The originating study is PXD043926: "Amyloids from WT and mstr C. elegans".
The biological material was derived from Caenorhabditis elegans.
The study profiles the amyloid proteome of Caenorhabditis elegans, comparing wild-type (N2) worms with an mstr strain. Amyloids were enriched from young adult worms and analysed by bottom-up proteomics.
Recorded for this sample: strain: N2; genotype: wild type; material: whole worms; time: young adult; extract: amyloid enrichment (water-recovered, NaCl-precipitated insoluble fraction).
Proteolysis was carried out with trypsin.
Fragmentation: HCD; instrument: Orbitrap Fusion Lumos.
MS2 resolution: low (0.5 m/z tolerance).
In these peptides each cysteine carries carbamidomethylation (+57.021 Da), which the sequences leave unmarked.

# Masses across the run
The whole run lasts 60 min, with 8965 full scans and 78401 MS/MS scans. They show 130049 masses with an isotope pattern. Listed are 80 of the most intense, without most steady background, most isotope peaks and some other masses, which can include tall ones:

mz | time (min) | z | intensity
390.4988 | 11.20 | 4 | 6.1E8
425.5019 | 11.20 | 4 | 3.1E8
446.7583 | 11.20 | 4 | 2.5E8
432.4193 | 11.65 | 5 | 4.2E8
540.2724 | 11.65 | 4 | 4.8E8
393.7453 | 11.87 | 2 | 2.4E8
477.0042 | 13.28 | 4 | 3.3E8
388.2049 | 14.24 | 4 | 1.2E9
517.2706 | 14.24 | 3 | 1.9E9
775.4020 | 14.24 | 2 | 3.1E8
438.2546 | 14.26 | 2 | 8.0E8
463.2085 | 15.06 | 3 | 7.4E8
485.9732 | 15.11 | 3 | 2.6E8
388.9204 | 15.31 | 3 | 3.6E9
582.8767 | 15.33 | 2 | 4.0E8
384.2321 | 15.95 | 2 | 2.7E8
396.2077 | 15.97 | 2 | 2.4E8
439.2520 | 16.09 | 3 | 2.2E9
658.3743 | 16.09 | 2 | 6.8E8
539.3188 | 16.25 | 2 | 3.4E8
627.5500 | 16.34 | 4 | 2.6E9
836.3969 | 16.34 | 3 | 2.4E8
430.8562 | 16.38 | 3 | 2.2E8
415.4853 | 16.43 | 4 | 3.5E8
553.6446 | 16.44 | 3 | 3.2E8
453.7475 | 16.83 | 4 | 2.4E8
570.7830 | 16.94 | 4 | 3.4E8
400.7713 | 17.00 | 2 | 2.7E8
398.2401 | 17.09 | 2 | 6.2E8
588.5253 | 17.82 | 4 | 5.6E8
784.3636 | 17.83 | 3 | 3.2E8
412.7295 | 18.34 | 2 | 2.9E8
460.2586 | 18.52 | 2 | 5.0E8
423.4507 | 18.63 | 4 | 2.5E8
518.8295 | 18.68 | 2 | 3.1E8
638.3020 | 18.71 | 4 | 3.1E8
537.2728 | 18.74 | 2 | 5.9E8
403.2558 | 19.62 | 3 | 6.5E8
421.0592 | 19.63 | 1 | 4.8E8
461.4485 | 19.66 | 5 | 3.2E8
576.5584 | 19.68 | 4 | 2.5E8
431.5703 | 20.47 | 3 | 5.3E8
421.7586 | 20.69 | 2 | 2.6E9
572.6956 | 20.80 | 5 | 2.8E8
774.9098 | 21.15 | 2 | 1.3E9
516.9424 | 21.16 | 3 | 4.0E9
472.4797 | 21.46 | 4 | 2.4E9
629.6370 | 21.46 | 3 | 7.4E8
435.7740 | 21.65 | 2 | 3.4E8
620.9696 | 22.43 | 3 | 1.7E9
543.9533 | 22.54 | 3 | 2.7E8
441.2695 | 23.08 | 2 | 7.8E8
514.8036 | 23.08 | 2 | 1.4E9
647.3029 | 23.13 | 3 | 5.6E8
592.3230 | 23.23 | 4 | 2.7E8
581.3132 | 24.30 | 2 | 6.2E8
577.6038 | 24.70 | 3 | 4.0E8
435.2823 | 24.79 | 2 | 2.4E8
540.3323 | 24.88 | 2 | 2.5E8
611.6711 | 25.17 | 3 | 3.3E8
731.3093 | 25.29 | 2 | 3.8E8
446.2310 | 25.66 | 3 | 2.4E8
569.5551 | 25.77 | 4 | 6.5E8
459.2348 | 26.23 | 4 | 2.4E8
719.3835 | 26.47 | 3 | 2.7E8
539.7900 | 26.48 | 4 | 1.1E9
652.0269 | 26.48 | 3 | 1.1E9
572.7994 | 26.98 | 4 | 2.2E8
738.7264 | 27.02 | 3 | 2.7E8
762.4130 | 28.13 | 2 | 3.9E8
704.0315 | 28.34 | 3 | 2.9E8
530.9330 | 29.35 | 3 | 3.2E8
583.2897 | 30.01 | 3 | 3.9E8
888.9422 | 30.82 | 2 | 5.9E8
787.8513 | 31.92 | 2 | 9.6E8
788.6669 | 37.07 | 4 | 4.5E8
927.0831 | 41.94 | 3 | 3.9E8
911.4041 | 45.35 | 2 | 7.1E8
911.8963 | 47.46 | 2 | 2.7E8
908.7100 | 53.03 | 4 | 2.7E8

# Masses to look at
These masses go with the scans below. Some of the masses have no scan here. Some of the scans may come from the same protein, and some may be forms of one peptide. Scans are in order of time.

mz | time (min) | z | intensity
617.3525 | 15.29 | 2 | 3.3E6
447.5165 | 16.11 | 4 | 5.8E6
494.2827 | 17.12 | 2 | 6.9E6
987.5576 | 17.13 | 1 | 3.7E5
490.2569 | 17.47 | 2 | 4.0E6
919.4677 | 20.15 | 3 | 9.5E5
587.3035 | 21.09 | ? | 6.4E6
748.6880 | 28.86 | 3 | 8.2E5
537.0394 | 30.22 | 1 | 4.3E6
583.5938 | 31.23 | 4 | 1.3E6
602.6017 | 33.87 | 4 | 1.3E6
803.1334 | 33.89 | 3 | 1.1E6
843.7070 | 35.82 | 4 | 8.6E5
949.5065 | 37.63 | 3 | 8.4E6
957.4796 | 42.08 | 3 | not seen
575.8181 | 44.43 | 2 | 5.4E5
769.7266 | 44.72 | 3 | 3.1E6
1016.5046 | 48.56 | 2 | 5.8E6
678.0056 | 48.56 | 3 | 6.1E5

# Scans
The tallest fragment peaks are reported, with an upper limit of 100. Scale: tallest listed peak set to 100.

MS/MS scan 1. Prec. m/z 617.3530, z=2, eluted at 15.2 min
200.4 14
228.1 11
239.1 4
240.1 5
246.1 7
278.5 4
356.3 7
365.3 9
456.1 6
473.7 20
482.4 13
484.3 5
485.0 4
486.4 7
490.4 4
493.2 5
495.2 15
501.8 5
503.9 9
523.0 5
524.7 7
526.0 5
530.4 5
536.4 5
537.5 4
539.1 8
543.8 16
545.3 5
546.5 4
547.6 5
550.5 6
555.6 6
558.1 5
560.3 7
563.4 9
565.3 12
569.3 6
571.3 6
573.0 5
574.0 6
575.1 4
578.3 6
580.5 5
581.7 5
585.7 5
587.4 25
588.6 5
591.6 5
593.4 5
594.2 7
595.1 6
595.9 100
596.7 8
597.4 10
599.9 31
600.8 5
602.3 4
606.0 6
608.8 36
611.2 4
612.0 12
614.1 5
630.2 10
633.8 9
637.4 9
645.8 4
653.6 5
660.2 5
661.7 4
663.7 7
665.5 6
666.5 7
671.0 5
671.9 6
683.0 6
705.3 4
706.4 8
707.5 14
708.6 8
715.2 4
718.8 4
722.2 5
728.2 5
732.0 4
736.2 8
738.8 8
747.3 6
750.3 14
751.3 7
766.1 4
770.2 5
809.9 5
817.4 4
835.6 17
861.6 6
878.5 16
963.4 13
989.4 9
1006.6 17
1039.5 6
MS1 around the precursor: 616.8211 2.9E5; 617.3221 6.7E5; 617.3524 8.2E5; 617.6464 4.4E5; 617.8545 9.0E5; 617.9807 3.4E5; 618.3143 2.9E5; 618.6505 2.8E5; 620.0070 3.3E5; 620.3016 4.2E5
Rank 1: NIQKITK[Carbamyl]SMK (prob. 85%) or another sequence or form (prob. 15%)
Protein: F-ATPase gamma subunit (CELE_Y69A2AR.18, Q95XJ0)
Peak labels: b(2) 228.1 | b(3) 356.3 | y(3) 365.3 | b(4) 484.3 | y(8)^2 503.9 | y(4) 536.4 | b(5) 597.4 | precursor-H2O^2 608.8 | y(5) 637.4 | y(6) 750.3 | y(6) isotope 751.3 | y(7) 878.5 | y(8) 1006.6

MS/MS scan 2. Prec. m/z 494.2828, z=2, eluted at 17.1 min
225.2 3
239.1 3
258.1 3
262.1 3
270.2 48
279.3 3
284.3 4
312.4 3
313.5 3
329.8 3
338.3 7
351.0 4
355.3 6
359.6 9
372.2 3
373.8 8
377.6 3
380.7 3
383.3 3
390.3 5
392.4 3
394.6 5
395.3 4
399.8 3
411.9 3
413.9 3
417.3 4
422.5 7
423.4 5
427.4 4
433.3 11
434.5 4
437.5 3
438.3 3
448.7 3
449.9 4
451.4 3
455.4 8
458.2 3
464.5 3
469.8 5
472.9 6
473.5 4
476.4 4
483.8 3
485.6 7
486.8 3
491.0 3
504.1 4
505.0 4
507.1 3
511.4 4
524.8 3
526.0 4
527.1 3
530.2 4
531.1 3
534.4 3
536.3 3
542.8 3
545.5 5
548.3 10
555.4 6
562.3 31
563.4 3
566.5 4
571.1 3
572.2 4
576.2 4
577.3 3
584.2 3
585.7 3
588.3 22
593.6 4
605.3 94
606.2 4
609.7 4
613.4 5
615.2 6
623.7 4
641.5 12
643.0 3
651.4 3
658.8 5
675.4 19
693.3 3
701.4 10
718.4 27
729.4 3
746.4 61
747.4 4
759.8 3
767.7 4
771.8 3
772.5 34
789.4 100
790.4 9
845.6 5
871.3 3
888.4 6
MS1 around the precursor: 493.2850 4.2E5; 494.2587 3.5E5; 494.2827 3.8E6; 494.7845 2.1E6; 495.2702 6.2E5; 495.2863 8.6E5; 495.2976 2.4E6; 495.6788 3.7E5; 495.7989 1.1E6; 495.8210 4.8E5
Rank 1: VVAIGDK[Carbamyl]SR (prob. 85%) or another sequence or form (prob. 15%)
Protein: F-ATPase gamma subunit (CELE_Y69A2AR.18, Q95XJ0)
Peak labels: b(3) 270.2 | y(6)^2 359.6 | b(4) 383.3 | y(3) 433.3 | y(3) isotope 434.5 | y(4) 548.3 | y(5)-NH3 588.3 | y(5) 605.3 | y(5) isotope 606.2 | y(6)-NH3 701.4 | y(6) 718.4 | y(7) 789.4 | y(7) isotope 790.4

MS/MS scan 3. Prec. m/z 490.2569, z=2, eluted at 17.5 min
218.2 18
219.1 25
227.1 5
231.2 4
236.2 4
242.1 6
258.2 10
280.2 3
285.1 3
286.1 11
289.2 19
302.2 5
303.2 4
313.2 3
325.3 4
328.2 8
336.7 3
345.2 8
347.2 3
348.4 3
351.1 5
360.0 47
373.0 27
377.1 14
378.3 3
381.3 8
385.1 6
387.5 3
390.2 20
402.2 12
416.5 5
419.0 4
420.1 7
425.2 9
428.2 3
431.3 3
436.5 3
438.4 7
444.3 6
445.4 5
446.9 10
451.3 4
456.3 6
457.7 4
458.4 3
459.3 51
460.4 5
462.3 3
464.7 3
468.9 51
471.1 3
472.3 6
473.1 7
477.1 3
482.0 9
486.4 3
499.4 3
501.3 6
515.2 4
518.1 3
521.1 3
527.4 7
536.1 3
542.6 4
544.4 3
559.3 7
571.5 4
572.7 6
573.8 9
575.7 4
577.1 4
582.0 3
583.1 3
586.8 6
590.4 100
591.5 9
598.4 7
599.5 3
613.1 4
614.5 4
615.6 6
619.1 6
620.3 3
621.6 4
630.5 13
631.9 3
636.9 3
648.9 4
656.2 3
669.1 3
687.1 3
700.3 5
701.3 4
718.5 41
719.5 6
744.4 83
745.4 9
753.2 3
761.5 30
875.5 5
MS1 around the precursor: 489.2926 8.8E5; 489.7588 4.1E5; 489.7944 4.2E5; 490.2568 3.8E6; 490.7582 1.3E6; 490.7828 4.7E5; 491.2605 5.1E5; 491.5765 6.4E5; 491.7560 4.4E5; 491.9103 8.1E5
Rank 1: SMK[Carbamyl]MVAAAK (prob. 90%)
Protein: F-ATPase gamma subunit (CELE_Y69A2AR.18, Q95XJ0)
Peak labels: y(2) 218.2 | b(2) 219.1 | y(3) 289.2 | y(4) 360.0 | y(7)^2 381.3 | b(3) 390.2 | y(8)^2 446.9 | y(5) 459.3 | y(5) isotope 460.4 | y(6) 590.4 | y(6) isotope 591.5 | b(5) 620.3 | b(7)-H2O or y(7)-NH3 744.4 | y(7) 761.5 | y(8)-NH3 875.5

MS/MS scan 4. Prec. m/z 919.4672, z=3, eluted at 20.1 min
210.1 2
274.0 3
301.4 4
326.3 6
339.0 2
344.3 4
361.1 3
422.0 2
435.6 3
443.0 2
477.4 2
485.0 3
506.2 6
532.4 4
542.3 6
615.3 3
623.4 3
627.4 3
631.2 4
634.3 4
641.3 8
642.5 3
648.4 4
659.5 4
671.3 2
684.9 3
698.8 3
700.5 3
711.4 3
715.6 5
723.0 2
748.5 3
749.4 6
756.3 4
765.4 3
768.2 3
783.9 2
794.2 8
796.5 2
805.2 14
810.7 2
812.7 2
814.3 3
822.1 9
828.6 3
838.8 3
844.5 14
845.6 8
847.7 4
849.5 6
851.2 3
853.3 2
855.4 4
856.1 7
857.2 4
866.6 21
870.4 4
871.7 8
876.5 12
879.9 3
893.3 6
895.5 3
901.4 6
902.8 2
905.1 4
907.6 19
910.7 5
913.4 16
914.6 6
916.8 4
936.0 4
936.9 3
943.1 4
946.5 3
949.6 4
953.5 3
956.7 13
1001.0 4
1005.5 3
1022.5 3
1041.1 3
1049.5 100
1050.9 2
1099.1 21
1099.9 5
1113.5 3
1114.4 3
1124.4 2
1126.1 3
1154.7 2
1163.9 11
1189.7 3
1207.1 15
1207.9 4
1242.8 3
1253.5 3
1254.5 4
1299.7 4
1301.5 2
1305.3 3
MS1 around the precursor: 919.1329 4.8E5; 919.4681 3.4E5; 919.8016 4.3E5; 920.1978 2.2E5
Rank 1: not identified

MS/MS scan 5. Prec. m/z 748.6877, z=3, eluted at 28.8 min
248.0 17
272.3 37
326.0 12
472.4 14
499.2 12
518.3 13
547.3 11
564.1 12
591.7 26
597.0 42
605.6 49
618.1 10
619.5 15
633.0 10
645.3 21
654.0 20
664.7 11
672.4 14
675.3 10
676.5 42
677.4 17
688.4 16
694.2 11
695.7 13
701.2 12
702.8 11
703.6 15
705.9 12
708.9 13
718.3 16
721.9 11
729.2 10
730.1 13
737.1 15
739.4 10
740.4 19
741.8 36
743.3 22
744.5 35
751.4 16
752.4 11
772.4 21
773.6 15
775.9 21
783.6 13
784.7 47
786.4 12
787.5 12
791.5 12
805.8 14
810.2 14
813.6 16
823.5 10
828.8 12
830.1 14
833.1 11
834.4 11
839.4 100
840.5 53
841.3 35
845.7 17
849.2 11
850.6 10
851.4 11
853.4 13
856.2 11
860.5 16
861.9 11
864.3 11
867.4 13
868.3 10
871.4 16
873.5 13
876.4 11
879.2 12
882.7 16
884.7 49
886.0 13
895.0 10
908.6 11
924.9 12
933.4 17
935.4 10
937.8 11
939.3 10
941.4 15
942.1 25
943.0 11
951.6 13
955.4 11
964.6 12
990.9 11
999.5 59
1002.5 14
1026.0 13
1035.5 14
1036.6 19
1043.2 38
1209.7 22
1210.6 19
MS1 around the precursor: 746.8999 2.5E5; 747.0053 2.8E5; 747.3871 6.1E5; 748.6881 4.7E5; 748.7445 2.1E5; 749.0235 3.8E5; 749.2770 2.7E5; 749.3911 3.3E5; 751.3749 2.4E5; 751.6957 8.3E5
Rank 1: CSDNSLYRVNPVYGFAEPR (prob. 99%)
Protein: Major sperm protein (CELE_F53B6.4, Q9XVN1)
Peak labels: y(2) 272.3 | y(4) 472.4 | y(9)^2 518.3 | b(10)^2 605.6 | y(5) 619.5 | b(11)^2 654.0 | y(6) 676.5 | y(13)^2 784.7 | b(14)^2 813.6 | y(7) 839.4 | y(15)^2 884.7 | y(9) or b(18)^2 1035.5 | b(10) 1209.7 | b(10) isotope 1210.6

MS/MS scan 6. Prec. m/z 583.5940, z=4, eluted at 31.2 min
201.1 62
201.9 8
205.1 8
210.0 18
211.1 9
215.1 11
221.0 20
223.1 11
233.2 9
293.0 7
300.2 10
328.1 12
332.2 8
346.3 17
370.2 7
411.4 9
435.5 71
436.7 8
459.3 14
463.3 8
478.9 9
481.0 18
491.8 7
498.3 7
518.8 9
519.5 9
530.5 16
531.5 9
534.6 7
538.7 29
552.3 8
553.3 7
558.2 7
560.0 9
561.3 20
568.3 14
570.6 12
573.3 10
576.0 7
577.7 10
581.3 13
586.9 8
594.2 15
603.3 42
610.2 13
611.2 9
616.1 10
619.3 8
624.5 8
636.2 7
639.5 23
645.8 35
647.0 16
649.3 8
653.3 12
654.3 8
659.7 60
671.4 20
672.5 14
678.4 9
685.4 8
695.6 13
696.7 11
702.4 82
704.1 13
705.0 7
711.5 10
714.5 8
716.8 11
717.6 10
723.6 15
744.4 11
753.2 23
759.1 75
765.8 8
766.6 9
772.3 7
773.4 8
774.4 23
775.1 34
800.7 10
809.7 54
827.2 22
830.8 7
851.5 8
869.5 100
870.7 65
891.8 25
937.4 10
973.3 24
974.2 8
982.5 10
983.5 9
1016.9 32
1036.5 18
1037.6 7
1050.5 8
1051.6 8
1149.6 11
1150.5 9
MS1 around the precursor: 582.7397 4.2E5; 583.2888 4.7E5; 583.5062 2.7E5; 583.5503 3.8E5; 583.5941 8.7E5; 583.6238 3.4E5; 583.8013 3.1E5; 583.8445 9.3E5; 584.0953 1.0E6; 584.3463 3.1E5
Rank 1: TVVSYETSKLQILPLEAIKAK (prob. 99%)
Protein: F-ATPase gamma subunit (CELE_Y69A2AR.18, Q95XJ0)
Peak labels: b(2) 201.1 | b(3) 300.2 | y(3) 346.3 | y(8)^2 435.5 | y(4) 459.3 | y(9)^2 491.8 | b(9)^2 498.3 | y(5) 530.5 | y(17)^3 649.3 | y(6) 659.7 | y(7) 772.3 | y(15)^2 827.2 | y(8)-H2O 851.5 | y(8) 869.5 | y(16)^2 891.8 | b(17)^2 937.4 | y(17)^2 973.3 | y(9) 982.5 | y(18)^2 1016.9

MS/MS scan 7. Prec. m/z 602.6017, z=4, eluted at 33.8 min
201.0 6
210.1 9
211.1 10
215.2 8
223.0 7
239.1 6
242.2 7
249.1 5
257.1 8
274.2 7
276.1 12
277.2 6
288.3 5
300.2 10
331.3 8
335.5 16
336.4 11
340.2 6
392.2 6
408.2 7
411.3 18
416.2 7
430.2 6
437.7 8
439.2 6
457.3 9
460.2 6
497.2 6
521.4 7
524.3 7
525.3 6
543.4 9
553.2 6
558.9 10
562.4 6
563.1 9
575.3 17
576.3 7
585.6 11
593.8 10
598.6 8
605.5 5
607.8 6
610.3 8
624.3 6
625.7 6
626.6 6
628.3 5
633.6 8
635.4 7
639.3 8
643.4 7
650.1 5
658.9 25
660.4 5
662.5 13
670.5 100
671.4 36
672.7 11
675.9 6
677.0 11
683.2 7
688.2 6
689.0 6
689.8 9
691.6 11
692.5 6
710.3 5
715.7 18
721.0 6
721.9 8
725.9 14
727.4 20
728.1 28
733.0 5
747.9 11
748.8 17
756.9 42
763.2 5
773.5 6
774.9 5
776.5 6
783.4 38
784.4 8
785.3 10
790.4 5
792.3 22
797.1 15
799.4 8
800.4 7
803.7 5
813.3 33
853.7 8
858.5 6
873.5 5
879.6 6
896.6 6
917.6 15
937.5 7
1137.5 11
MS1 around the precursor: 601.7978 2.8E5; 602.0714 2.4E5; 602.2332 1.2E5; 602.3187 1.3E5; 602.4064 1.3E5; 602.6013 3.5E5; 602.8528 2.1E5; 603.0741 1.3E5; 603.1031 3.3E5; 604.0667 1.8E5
Rank 1: FKTVVSYETSKLQILPLEAIK (prob. 99%)
Protein: F-ATPase gamma subunit (CELE_Y69A2AR.18, Q95XJ0)
Peak labels: b(2) 276.1 | y(3) 331.3 | y(4) 460.2 | b(5) 575.3 | b(5) isotope 576.3 | y(11)^2 633.6 | b(6) 662.5 | y(6) 670.5 | y(6) isotope 671.4 | y(12)^2 677.0 | y(13)^2 727.4 | b(13)^2 756.9 | y(7) 783.4 | y(7) isotope 784.4 | y(14)^2 792.3 | b(14)^2 813.3 | y(15)^2 873.5 | y(8) 896.6 | b(8)-NH3 937.5 | y(10) 1137.5

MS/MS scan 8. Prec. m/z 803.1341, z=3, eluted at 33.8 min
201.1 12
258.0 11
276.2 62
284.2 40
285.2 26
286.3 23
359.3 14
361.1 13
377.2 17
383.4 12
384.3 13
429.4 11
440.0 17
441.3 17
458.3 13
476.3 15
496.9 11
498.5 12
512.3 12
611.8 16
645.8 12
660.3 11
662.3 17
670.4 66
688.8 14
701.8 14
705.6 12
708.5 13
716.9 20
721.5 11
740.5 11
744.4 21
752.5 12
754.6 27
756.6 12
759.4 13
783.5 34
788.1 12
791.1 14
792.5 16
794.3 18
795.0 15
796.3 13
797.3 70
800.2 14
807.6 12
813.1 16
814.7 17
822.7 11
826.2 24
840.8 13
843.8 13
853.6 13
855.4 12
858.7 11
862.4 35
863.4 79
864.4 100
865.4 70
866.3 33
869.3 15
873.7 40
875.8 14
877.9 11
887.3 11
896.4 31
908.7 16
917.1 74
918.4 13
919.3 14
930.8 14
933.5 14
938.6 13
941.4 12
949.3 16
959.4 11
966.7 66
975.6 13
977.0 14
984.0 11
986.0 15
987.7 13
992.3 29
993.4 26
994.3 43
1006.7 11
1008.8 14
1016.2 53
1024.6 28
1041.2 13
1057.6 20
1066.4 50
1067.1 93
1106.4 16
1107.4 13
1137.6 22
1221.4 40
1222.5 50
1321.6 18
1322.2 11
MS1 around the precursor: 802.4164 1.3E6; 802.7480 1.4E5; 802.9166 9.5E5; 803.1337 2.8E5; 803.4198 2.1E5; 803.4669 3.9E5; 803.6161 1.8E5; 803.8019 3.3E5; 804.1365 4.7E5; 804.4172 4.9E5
Same neutral mass as scan 7, in a different charge state and at about the same time. The peaks in common include that scan's b(6), b(13)^2, b(14)^2, y(6), y(7), y(8), y(10) and y(15)^2.
Rank 1: FKTVVSYETSKLQILPLEAIK (prob. 99%)
Protein: F-ATPase gamma subunit (CELE_Y69A2AR.18, Q95XJ0)
Peak labels: b(2) 276.2 | b(3) 377.2 | b(4) 476.3 | b(6) 662.3 | y(6) 670.4 | b(13)^2 756.6 | y(7) 783.5 | precursor-H2O^3 797.3 | b(14)^2 813.1 | y(15)^2 873.7 | y(8) 896.4 | y(16)^2 917.1 | y(17)^2 966.7 | y(18)^2 1016.2 | y(9) 1024.6 | y(10) 1137.6

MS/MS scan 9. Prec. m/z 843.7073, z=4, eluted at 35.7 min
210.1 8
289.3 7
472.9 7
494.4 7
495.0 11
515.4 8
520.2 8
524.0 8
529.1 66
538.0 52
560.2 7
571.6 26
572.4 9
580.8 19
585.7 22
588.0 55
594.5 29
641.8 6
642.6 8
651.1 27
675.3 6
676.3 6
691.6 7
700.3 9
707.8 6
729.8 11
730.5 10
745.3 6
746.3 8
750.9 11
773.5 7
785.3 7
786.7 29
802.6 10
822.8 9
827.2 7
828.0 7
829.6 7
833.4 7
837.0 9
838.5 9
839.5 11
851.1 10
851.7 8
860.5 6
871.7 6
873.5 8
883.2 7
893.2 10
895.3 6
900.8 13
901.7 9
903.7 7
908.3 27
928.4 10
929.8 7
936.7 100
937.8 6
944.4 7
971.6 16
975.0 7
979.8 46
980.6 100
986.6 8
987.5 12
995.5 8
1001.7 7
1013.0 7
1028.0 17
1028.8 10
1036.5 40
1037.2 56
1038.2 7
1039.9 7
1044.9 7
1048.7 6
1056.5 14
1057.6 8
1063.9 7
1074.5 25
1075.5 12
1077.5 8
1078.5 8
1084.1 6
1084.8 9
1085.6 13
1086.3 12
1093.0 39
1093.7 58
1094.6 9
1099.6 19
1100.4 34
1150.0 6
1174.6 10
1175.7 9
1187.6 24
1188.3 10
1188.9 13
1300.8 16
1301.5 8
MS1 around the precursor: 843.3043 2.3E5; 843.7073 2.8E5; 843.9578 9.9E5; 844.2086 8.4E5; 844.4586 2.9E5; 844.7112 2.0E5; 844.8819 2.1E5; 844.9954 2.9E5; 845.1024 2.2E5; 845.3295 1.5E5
Rank 1: AGLQRLYANSILLSGNEIGRAPPSFADASIAAK (prob. 99%)
Protein: F-ATPase gamma subunit (CELE_Y69A2AR.18, Q95XJ0)
Peak labels: y(3) 289.3 | b(9)^2 494.4 | b(10)^2 538.0 | y(6) 560.2 | y(12)^2 588.0 | b(11)^2 594.5 | b(12)^2 651.1 | y(7) 675.3 | y(8) 746.3 | b(14)^2 750.9 | y(16)^2 786.7 | b(7) 802.6 | precursor-H2O^4 839.5 | y(17)^2 851.1 | b(8) 873.5 | y(18)^2 908.3 | y(19)^2 936.7 | y(20)^2 979.8 | y(10) 980.6 | b(9) 987.5 | y(21)^2 1036.5 | b(10)-H2O 1056.5 | b(10) 1074.5 | b(10) isotope 1075.5 | y(11) 1077.5 | y(22)^2 1093.0 | b(21)^2 1099.6 | y(23)^2 1150.0 | y(12) 1174.6 | y(12) isotope 1175.7 | b(11) 1187.6 | b(12) 1300.8

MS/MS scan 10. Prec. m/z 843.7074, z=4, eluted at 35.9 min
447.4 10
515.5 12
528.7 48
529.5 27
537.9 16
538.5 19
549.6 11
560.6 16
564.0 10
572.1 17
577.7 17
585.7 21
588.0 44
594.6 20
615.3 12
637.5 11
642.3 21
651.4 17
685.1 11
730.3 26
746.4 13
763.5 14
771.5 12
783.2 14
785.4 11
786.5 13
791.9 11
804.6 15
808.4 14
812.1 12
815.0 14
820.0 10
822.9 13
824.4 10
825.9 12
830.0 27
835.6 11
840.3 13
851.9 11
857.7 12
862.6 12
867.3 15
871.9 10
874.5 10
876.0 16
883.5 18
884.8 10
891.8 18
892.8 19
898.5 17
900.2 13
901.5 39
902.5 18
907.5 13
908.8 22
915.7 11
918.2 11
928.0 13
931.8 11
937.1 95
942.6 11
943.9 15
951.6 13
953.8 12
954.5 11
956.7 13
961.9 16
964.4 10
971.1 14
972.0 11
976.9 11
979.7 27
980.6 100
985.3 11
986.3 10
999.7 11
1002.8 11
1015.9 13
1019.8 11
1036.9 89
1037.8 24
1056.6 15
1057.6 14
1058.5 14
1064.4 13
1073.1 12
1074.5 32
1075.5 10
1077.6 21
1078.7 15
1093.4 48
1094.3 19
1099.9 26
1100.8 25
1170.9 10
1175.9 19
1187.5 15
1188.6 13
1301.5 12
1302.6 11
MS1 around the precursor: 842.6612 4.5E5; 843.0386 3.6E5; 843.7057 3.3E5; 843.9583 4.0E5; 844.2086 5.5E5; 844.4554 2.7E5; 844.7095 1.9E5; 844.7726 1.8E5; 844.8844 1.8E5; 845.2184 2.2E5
The same precursor as scan 9 and at about the same time. Recurring here: scan 9's b(10), y(8), y(10), y(11), y(12)^2, y(16)^2, y(21)^2 and y(22)^2.
Rank 1: AGLQRLYANSILLSGNEIGRAPPSFADASIAAK (prob. 99%)
Protein: F-ATPase gamma subunit (CELE_Y69A2AR.18, Q95XJ0)
Peak labels: y(12)^2 588.0 | y(8) 746.4 | y(16)^2 786.5 | b(17)^2 901.5 | y(10) 980.6 | y(21)^2 1036.9 | b(10)-H2O 1056.6 | b(20)^2 1064.4 | b(10) 1074.5 | b(10) isotope 1075.5 | y(11) 1077.6 | y(11) isotope 1078.7 | y(22)^2 1093.4

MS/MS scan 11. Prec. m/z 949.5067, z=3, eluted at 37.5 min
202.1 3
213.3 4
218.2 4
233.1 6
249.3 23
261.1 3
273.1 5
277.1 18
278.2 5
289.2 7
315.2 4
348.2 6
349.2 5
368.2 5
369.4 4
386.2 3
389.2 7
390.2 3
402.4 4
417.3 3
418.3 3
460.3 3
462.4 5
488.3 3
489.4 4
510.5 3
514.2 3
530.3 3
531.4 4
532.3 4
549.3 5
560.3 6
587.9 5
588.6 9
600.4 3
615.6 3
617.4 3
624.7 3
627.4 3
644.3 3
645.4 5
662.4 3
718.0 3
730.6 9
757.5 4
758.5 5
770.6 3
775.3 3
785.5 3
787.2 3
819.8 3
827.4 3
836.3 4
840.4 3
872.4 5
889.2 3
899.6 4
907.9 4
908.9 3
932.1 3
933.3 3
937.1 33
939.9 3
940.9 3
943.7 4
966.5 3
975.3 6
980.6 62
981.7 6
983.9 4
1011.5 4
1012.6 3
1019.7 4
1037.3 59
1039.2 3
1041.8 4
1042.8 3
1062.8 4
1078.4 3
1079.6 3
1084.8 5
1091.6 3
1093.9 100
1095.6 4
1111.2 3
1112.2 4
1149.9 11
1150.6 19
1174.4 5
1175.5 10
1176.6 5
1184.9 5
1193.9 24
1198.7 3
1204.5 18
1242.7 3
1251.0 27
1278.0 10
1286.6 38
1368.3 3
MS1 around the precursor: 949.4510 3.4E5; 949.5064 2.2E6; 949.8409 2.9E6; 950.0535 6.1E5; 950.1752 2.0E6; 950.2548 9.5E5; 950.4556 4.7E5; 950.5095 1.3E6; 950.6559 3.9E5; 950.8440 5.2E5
Against scan 9, the neutral mass is about 525.30 Da lighter. The peaks in common include scan 9's y(3), y(6) and y(23)^2. Shifted by that mass: that scan's b(7) to 277.1 (b(2) here), b(8) to 348.2 (b(3) here), b(10) to 549.3 (b(5) here), b(11) to 662.4 (b(6) here).
Rank 1: LYANSILLSGNEIGRAPPSFADASIAAK (prob. 99%)
Protein: F-ATPase gamma subunit (CELE_Y69A2AR.18, Q95XJ0)
Peak labels: y(2) 218.2 | a(2) 249.3 | b(2) 277.1 | y(3) 289.2 | b(3) 348.2 | y(4) 402.4 | y(5) 489.4 | b(5) 549.3 | y(6) 560.3 | b(6)-H2O 644.3 | b(6) 662.4 | y(23)^2 1149.9

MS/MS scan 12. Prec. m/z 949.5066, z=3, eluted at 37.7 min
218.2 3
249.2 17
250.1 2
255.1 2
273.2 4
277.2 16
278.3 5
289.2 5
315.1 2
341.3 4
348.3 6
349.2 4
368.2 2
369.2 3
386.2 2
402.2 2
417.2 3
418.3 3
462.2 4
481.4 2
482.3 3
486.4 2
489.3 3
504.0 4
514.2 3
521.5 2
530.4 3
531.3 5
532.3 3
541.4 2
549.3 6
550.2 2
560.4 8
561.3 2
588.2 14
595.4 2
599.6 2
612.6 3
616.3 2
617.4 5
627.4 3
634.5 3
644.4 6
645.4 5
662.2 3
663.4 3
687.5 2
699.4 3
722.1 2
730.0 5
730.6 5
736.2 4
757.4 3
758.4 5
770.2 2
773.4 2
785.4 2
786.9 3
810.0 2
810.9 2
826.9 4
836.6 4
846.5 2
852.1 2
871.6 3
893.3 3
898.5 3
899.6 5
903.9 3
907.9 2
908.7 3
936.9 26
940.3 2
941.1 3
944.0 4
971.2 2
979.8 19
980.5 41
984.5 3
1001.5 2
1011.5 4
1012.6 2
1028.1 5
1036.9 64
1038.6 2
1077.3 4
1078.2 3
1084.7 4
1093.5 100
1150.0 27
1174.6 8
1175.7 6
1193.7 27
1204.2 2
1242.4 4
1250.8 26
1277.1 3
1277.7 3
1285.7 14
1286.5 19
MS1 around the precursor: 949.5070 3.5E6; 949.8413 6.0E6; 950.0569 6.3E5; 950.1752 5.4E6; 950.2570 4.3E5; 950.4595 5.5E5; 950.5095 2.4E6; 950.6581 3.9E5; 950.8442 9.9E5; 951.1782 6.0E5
The same precursor as scan 11 and at about the same time. Recurring here: that scan's b(3), b(5), y(2), y(3), y(4), y(5), y(6) and y(23)^2.
Rank 1: LYANSILLSGNEIGRAPPSFADASIAAK (prob. 99%)
Protein: F-ATPase gamma subunit (CELE_Y69A2AR.18, Q95XJ0)
Peak labels: y(2) 218.2 | a(2) 249.2 | b(2) 277.2 | y(3) 289.2 | b(3) 348.3 | y(4) 402.2 | b(4) 462.2 | y(5) 489.3 | b(5)-H2O 531.3 | b(5) 549.3 | b(5) isotope 550.2 | y(6) 560.4 | y(6) isotope 561.3 | y(12)^2 588.2 | b(6)-H2O 644.4 | y(15)^2 730.0 | b(7)-H2O 757.4 | y(19)^2 936.9 | y(20)^2 979.8 | y(10) 980.5 | y(21)^2 1036.9 | y(22)^2 1093.5 | y(23)^2 1150.0 | y(12) 1174.6 | y(12) isotope 1175.7 | y(26)^2 1285.7

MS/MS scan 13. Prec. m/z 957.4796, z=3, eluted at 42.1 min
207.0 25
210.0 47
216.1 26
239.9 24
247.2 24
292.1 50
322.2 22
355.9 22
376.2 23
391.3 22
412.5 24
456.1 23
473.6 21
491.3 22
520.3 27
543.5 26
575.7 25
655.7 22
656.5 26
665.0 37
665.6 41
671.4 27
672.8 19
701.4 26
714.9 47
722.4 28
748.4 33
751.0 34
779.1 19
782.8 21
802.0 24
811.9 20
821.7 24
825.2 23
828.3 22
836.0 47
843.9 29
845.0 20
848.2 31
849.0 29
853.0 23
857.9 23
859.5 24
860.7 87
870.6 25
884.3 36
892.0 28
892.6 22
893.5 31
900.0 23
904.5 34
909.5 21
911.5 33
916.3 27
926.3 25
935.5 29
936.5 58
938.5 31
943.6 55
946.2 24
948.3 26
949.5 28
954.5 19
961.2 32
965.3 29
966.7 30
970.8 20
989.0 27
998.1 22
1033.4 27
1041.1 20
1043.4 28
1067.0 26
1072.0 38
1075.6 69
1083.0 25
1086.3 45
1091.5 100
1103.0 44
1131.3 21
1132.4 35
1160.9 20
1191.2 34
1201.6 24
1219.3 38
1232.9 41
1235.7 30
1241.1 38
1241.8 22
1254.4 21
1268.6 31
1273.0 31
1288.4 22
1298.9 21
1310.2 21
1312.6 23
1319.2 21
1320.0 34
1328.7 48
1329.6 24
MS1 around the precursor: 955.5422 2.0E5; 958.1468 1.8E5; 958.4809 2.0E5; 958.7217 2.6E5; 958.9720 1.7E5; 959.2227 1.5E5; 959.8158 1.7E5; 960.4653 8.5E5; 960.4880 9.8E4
Rank 1: AYGVGAK[Carbamyl]TFFDNIDPVVEGVEKQESK (prob. 90%)
Protein: F-ATPase gamma subunit (CELE_Y69A2AR.18, Q95XJ0)
Peak labels: a(2) 207.0 | y(2)-H2O 216.1 | b(3) 292.1 | b(4) 391.3 | y(4) 491.3 | b(10)^2 543.5 | y(12)^2 665.0 | y(13)^2 722.4 | y(6) 748.4 | y(14)^2 779.1 | y(15)^2 836.0 | y(23)^3 860.7 | y(16)^2 893.5 | y(8) 904.5 | b(9) 938.5 | y(9) 1033.4 | y(19)^2 1091.5 | y(10) 1132.4 | y(22)^2 1241.1 | b(24)^2 or y(24)^2 1319.2 | y(12) 1328.7 | y(12) isotope 1329.6

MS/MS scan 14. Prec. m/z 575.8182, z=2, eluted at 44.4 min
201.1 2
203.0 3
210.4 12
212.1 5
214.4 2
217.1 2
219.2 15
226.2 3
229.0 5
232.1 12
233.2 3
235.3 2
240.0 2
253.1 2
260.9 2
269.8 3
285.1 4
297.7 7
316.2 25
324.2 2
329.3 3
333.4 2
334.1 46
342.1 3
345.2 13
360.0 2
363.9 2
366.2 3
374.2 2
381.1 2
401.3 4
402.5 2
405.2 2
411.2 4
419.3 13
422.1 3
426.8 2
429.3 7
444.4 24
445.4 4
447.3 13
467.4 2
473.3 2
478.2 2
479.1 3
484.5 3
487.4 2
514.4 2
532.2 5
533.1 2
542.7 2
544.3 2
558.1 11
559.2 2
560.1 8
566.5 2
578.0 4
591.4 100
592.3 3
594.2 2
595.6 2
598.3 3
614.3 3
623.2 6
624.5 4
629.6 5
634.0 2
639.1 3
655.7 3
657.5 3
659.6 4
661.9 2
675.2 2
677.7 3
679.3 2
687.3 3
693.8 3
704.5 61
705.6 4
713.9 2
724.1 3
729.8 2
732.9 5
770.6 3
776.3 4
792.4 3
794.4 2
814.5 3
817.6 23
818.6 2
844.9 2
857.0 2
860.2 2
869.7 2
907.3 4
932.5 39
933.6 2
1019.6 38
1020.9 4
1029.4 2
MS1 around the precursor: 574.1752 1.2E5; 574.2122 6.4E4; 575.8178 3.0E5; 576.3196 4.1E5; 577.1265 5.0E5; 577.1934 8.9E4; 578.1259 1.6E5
Rank 1: MSDLLFVLGR (prob. 99%)
Protein: Corrinoid adenosyltransferase MMAB (mmab-1, Q18218)
Peak labels: b(2)-H2O 201.1 | b(2) 219.2 | y(2) 232.1 | b(3)-H2O 316.2 | b(3) 334.1 | y(3) 345.2 | a(4) 419.3 | b(4)-H2O 429.3 | y(4) 444.4 | y(4) isotope 445.4 | b(4) 447.3 | y(5) 591.4 | y(5) isotope 592.3 | y(6) 704.5 | y(6) isotope 705.6 | y(7) 817.6 | y(7) isotope 818.6 | y(8) 932.5 | y(8) isotope 933.6 | y(9) 1019.6

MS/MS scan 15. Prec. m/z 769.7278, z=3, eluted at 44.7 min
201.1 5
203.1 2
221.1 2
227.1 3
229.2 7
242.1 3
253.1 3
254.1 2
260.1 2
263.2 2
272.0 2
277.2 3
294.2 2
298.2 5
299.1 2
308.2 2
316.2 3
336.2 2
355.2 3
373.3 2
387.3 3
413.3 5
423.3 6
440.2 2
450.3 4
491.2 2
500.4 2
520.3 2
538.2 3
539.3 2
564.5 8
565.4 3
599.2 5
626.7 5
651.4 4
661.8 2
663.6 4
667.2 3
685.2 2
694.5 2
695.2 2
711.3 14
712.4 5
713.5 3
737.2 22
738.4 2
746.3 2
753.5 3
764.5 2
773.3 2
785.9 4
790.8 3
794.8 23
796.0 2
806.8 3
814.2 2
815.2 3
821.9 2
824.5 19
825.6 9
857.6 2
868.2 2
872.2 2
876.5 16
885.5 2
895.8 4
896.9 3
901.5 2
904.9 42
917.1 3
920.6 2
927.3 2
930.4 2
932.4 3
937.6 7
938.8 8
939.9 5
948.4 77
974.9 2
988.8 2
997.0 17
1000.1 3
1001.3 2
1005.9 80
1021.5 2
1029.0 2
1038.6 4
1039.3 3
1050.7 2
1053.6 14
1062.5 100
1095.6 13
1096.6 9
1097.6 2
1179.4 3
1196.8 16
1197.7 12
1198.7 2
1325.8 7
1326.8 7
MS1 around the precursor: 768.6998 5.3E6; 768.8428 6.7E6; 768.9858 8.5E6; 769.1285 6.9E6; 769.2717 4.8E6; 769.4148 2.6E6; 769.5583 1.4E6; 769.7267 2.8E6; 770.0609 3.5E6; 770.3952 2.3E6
Rank 1: AILDSGYDFETGTILFNRFK (prob. 99%)
Protein: F-ATPase gamma subunit (CELE_Y69A2AR.18, Q95XJ0)
Peak labels: y(2)-NH3 277.2 | b(3) 298.2 | b(4) 413.3 | y(3) 450.3 | b(5) 500.4 | y(4) 564.5 | y(4) isotope 565.4 | y(11)^2 663.6 | y(5) 711.3 | y(5) isotope 712.4 | y(12)^2 737.2 | y(13)^2 794.8 | y(6) 824.5 | y(6) isotope 825.6 | y(15)^2 904.9 | y(7) 937.6 | y(16)^2 948.4 | y(17)^2 1005.9 | y(8) 1038.6 | y(9) 1095.6 | y(9) isotope 1096.6 | y(10) 1196.8 | y(10) isotope 1197.7 | y(11) 1325.8 | y(11) isotope 1326.8

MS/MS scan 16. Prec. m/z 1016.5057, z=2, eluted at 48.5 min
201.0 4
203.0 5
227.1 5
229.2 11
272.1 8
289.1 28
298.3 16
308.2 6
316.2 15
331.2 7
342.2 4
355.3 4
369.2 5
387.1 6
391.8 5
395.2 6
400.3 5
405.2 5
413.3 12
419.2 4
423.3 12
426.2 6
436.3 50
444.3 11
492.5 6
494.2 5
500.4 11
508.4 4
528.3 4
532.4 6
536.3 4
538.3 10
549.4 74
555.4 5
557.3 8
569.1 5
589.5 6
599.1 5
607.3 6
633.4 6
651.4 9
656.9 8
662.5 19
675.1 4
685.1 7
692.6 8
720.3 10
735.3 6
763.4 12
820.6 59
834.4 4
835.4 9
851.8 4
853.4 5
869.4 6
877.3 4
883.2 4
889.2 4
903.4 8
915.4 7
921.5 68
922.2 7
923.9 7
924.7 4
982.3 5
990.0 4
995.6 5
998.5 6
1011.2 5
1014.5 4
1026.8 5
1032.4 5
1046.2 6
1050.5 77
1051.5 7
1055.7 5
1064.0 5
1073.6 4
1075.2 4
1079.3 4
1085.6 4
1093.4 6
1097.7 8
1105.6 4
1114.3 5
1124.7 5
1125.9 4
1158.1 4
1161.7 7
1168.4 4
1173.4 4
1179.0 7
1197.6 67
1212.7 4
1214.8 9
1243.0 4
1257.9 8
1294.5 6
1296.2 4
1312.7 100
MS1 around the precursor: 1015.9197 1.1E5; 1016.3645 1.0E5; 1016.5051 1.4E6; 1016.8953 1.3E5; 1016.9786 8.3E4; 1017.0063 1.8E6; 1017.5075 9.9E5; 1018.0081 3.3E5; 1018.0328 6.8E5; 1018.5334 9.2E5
Compared with scan 15, the neutral mass is about 275.16 Da lighter. Shared peaks include scan 15's b(3), b(4) and b(5). Moved by the same mass: that scan's y(4) to 289.1 (y(2) here), y(5) to 436.3 (y(3) here), y(6) to 549.4 (y(4) here), y(7) to 662.5 (y(5) here), y(8) to 763.4 (y(6) here).
Rank 1: AILDSGYDFETGTILFNR (prob. 99%)
Protein: F-ATPase gamma subunit (CELE_Y69A2AR.18, Q95XJ0)
Peak labels: y(2) 289.1 | b(3) 298.3 | b(4)-H2O 395.2 | b(4) 413.3 | y(3)-NH3 419.2 | y(3) 436.3 | b(5) 500.4 | y(4)-NH3 532.4 | y(4) 549.4 | b(6) 557.3 | y(5) 662.5 | b(7) 720.3 | y(6) 763.4 | y(7) 820.6 | b(8) 835.4 | y(8) 921.5 | y(9) 1050.5 | y(9) isotope 1051.5 | b(10)-H2O 1093.4 | y(10) 1197.6 | y(11) 1312.7

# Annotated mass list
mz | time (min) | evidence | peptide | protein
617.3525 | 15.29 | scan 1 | NIQKITK[Carbamyl]SMK | F-ATPase gamma subunit (Q95XJ0)
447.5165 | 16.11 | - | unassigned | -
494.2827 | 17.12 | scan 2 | VVAIGDK[Carbamyl]SR | F-ATPase gamma subunit (Q95XJ0)
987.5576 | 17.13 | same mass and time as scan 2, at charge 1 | VVAIGDK[Carbamyl]SR | F-ATPase gamma subunit (Q95XJ0)
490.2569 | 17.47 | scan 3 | SMK[Carbamyl]MVAAAK | F-ATPase gamma subunit (Q95XJ0)
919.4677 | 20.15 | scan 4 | unassigned | -
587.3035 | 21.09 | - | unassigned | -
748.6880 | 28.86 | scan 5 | CSDNSLYRVNPVYGFAEPR | Major sperm protein (Q9XVN1)
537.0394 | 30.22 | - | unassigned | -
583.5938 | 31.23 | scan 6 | TVVSYETSKLQILPLEAIKAK | F-ATPase gamma subunit (Q95XJ0)
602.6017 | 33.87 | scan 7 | FKTVVSYETSKLQILPLEAIK | F-ATPase gamma subunit (Q95XJ0)
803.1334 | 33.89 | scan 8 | FKTVVSYETSKLQILPLEAIK | F-ATPase gamma subunit (Q95XJ0)
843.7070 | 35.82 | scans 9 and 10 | AGLQRLYANSILLSGNEIGRAPPSFADASIAAK | F-ATPase gamma subunit (Q95XJ0)
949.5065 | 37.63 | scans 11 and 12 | LYANSILLSGNEIGRAPPSFADASIAAK | F-ATPase gamma subunit (Q95XJ0)
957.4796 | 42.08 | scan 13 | AYGVGAK[Carbamyl]TFFDNIDPVVEGVEKQESK | F-ATPase gamma subunit (Q95XJ0)
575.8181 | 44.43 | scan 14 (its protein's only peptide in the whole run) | MSDLLFVLGR | mmab-1 (rests on one peptide)
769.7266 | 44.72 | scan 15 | AILDSGYDFETGTILFNRFK | F-ATPase gamma subunit (Q95XJ0)
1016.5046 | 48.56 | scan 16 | AILDSGYDFETGTILFNR | F-ATPase gamma subunit (Q95XJ0)
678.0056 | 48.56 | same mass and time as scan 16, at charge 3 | AILDSGYDFETGTILFNR | F-ATPase gamma subunit (Q95XJ0)

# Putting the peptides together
- Scans 1, 2, 3, 6, 7, 8, 9, 10, 11, 12, 13, 15 and 16: 10 peptides of F-ATPase gamma subunit (CELE_Y69A2AR.18, Q95XJ0). These scans cover residues 40-55, 68-93 and 132-214 of its 299 residues.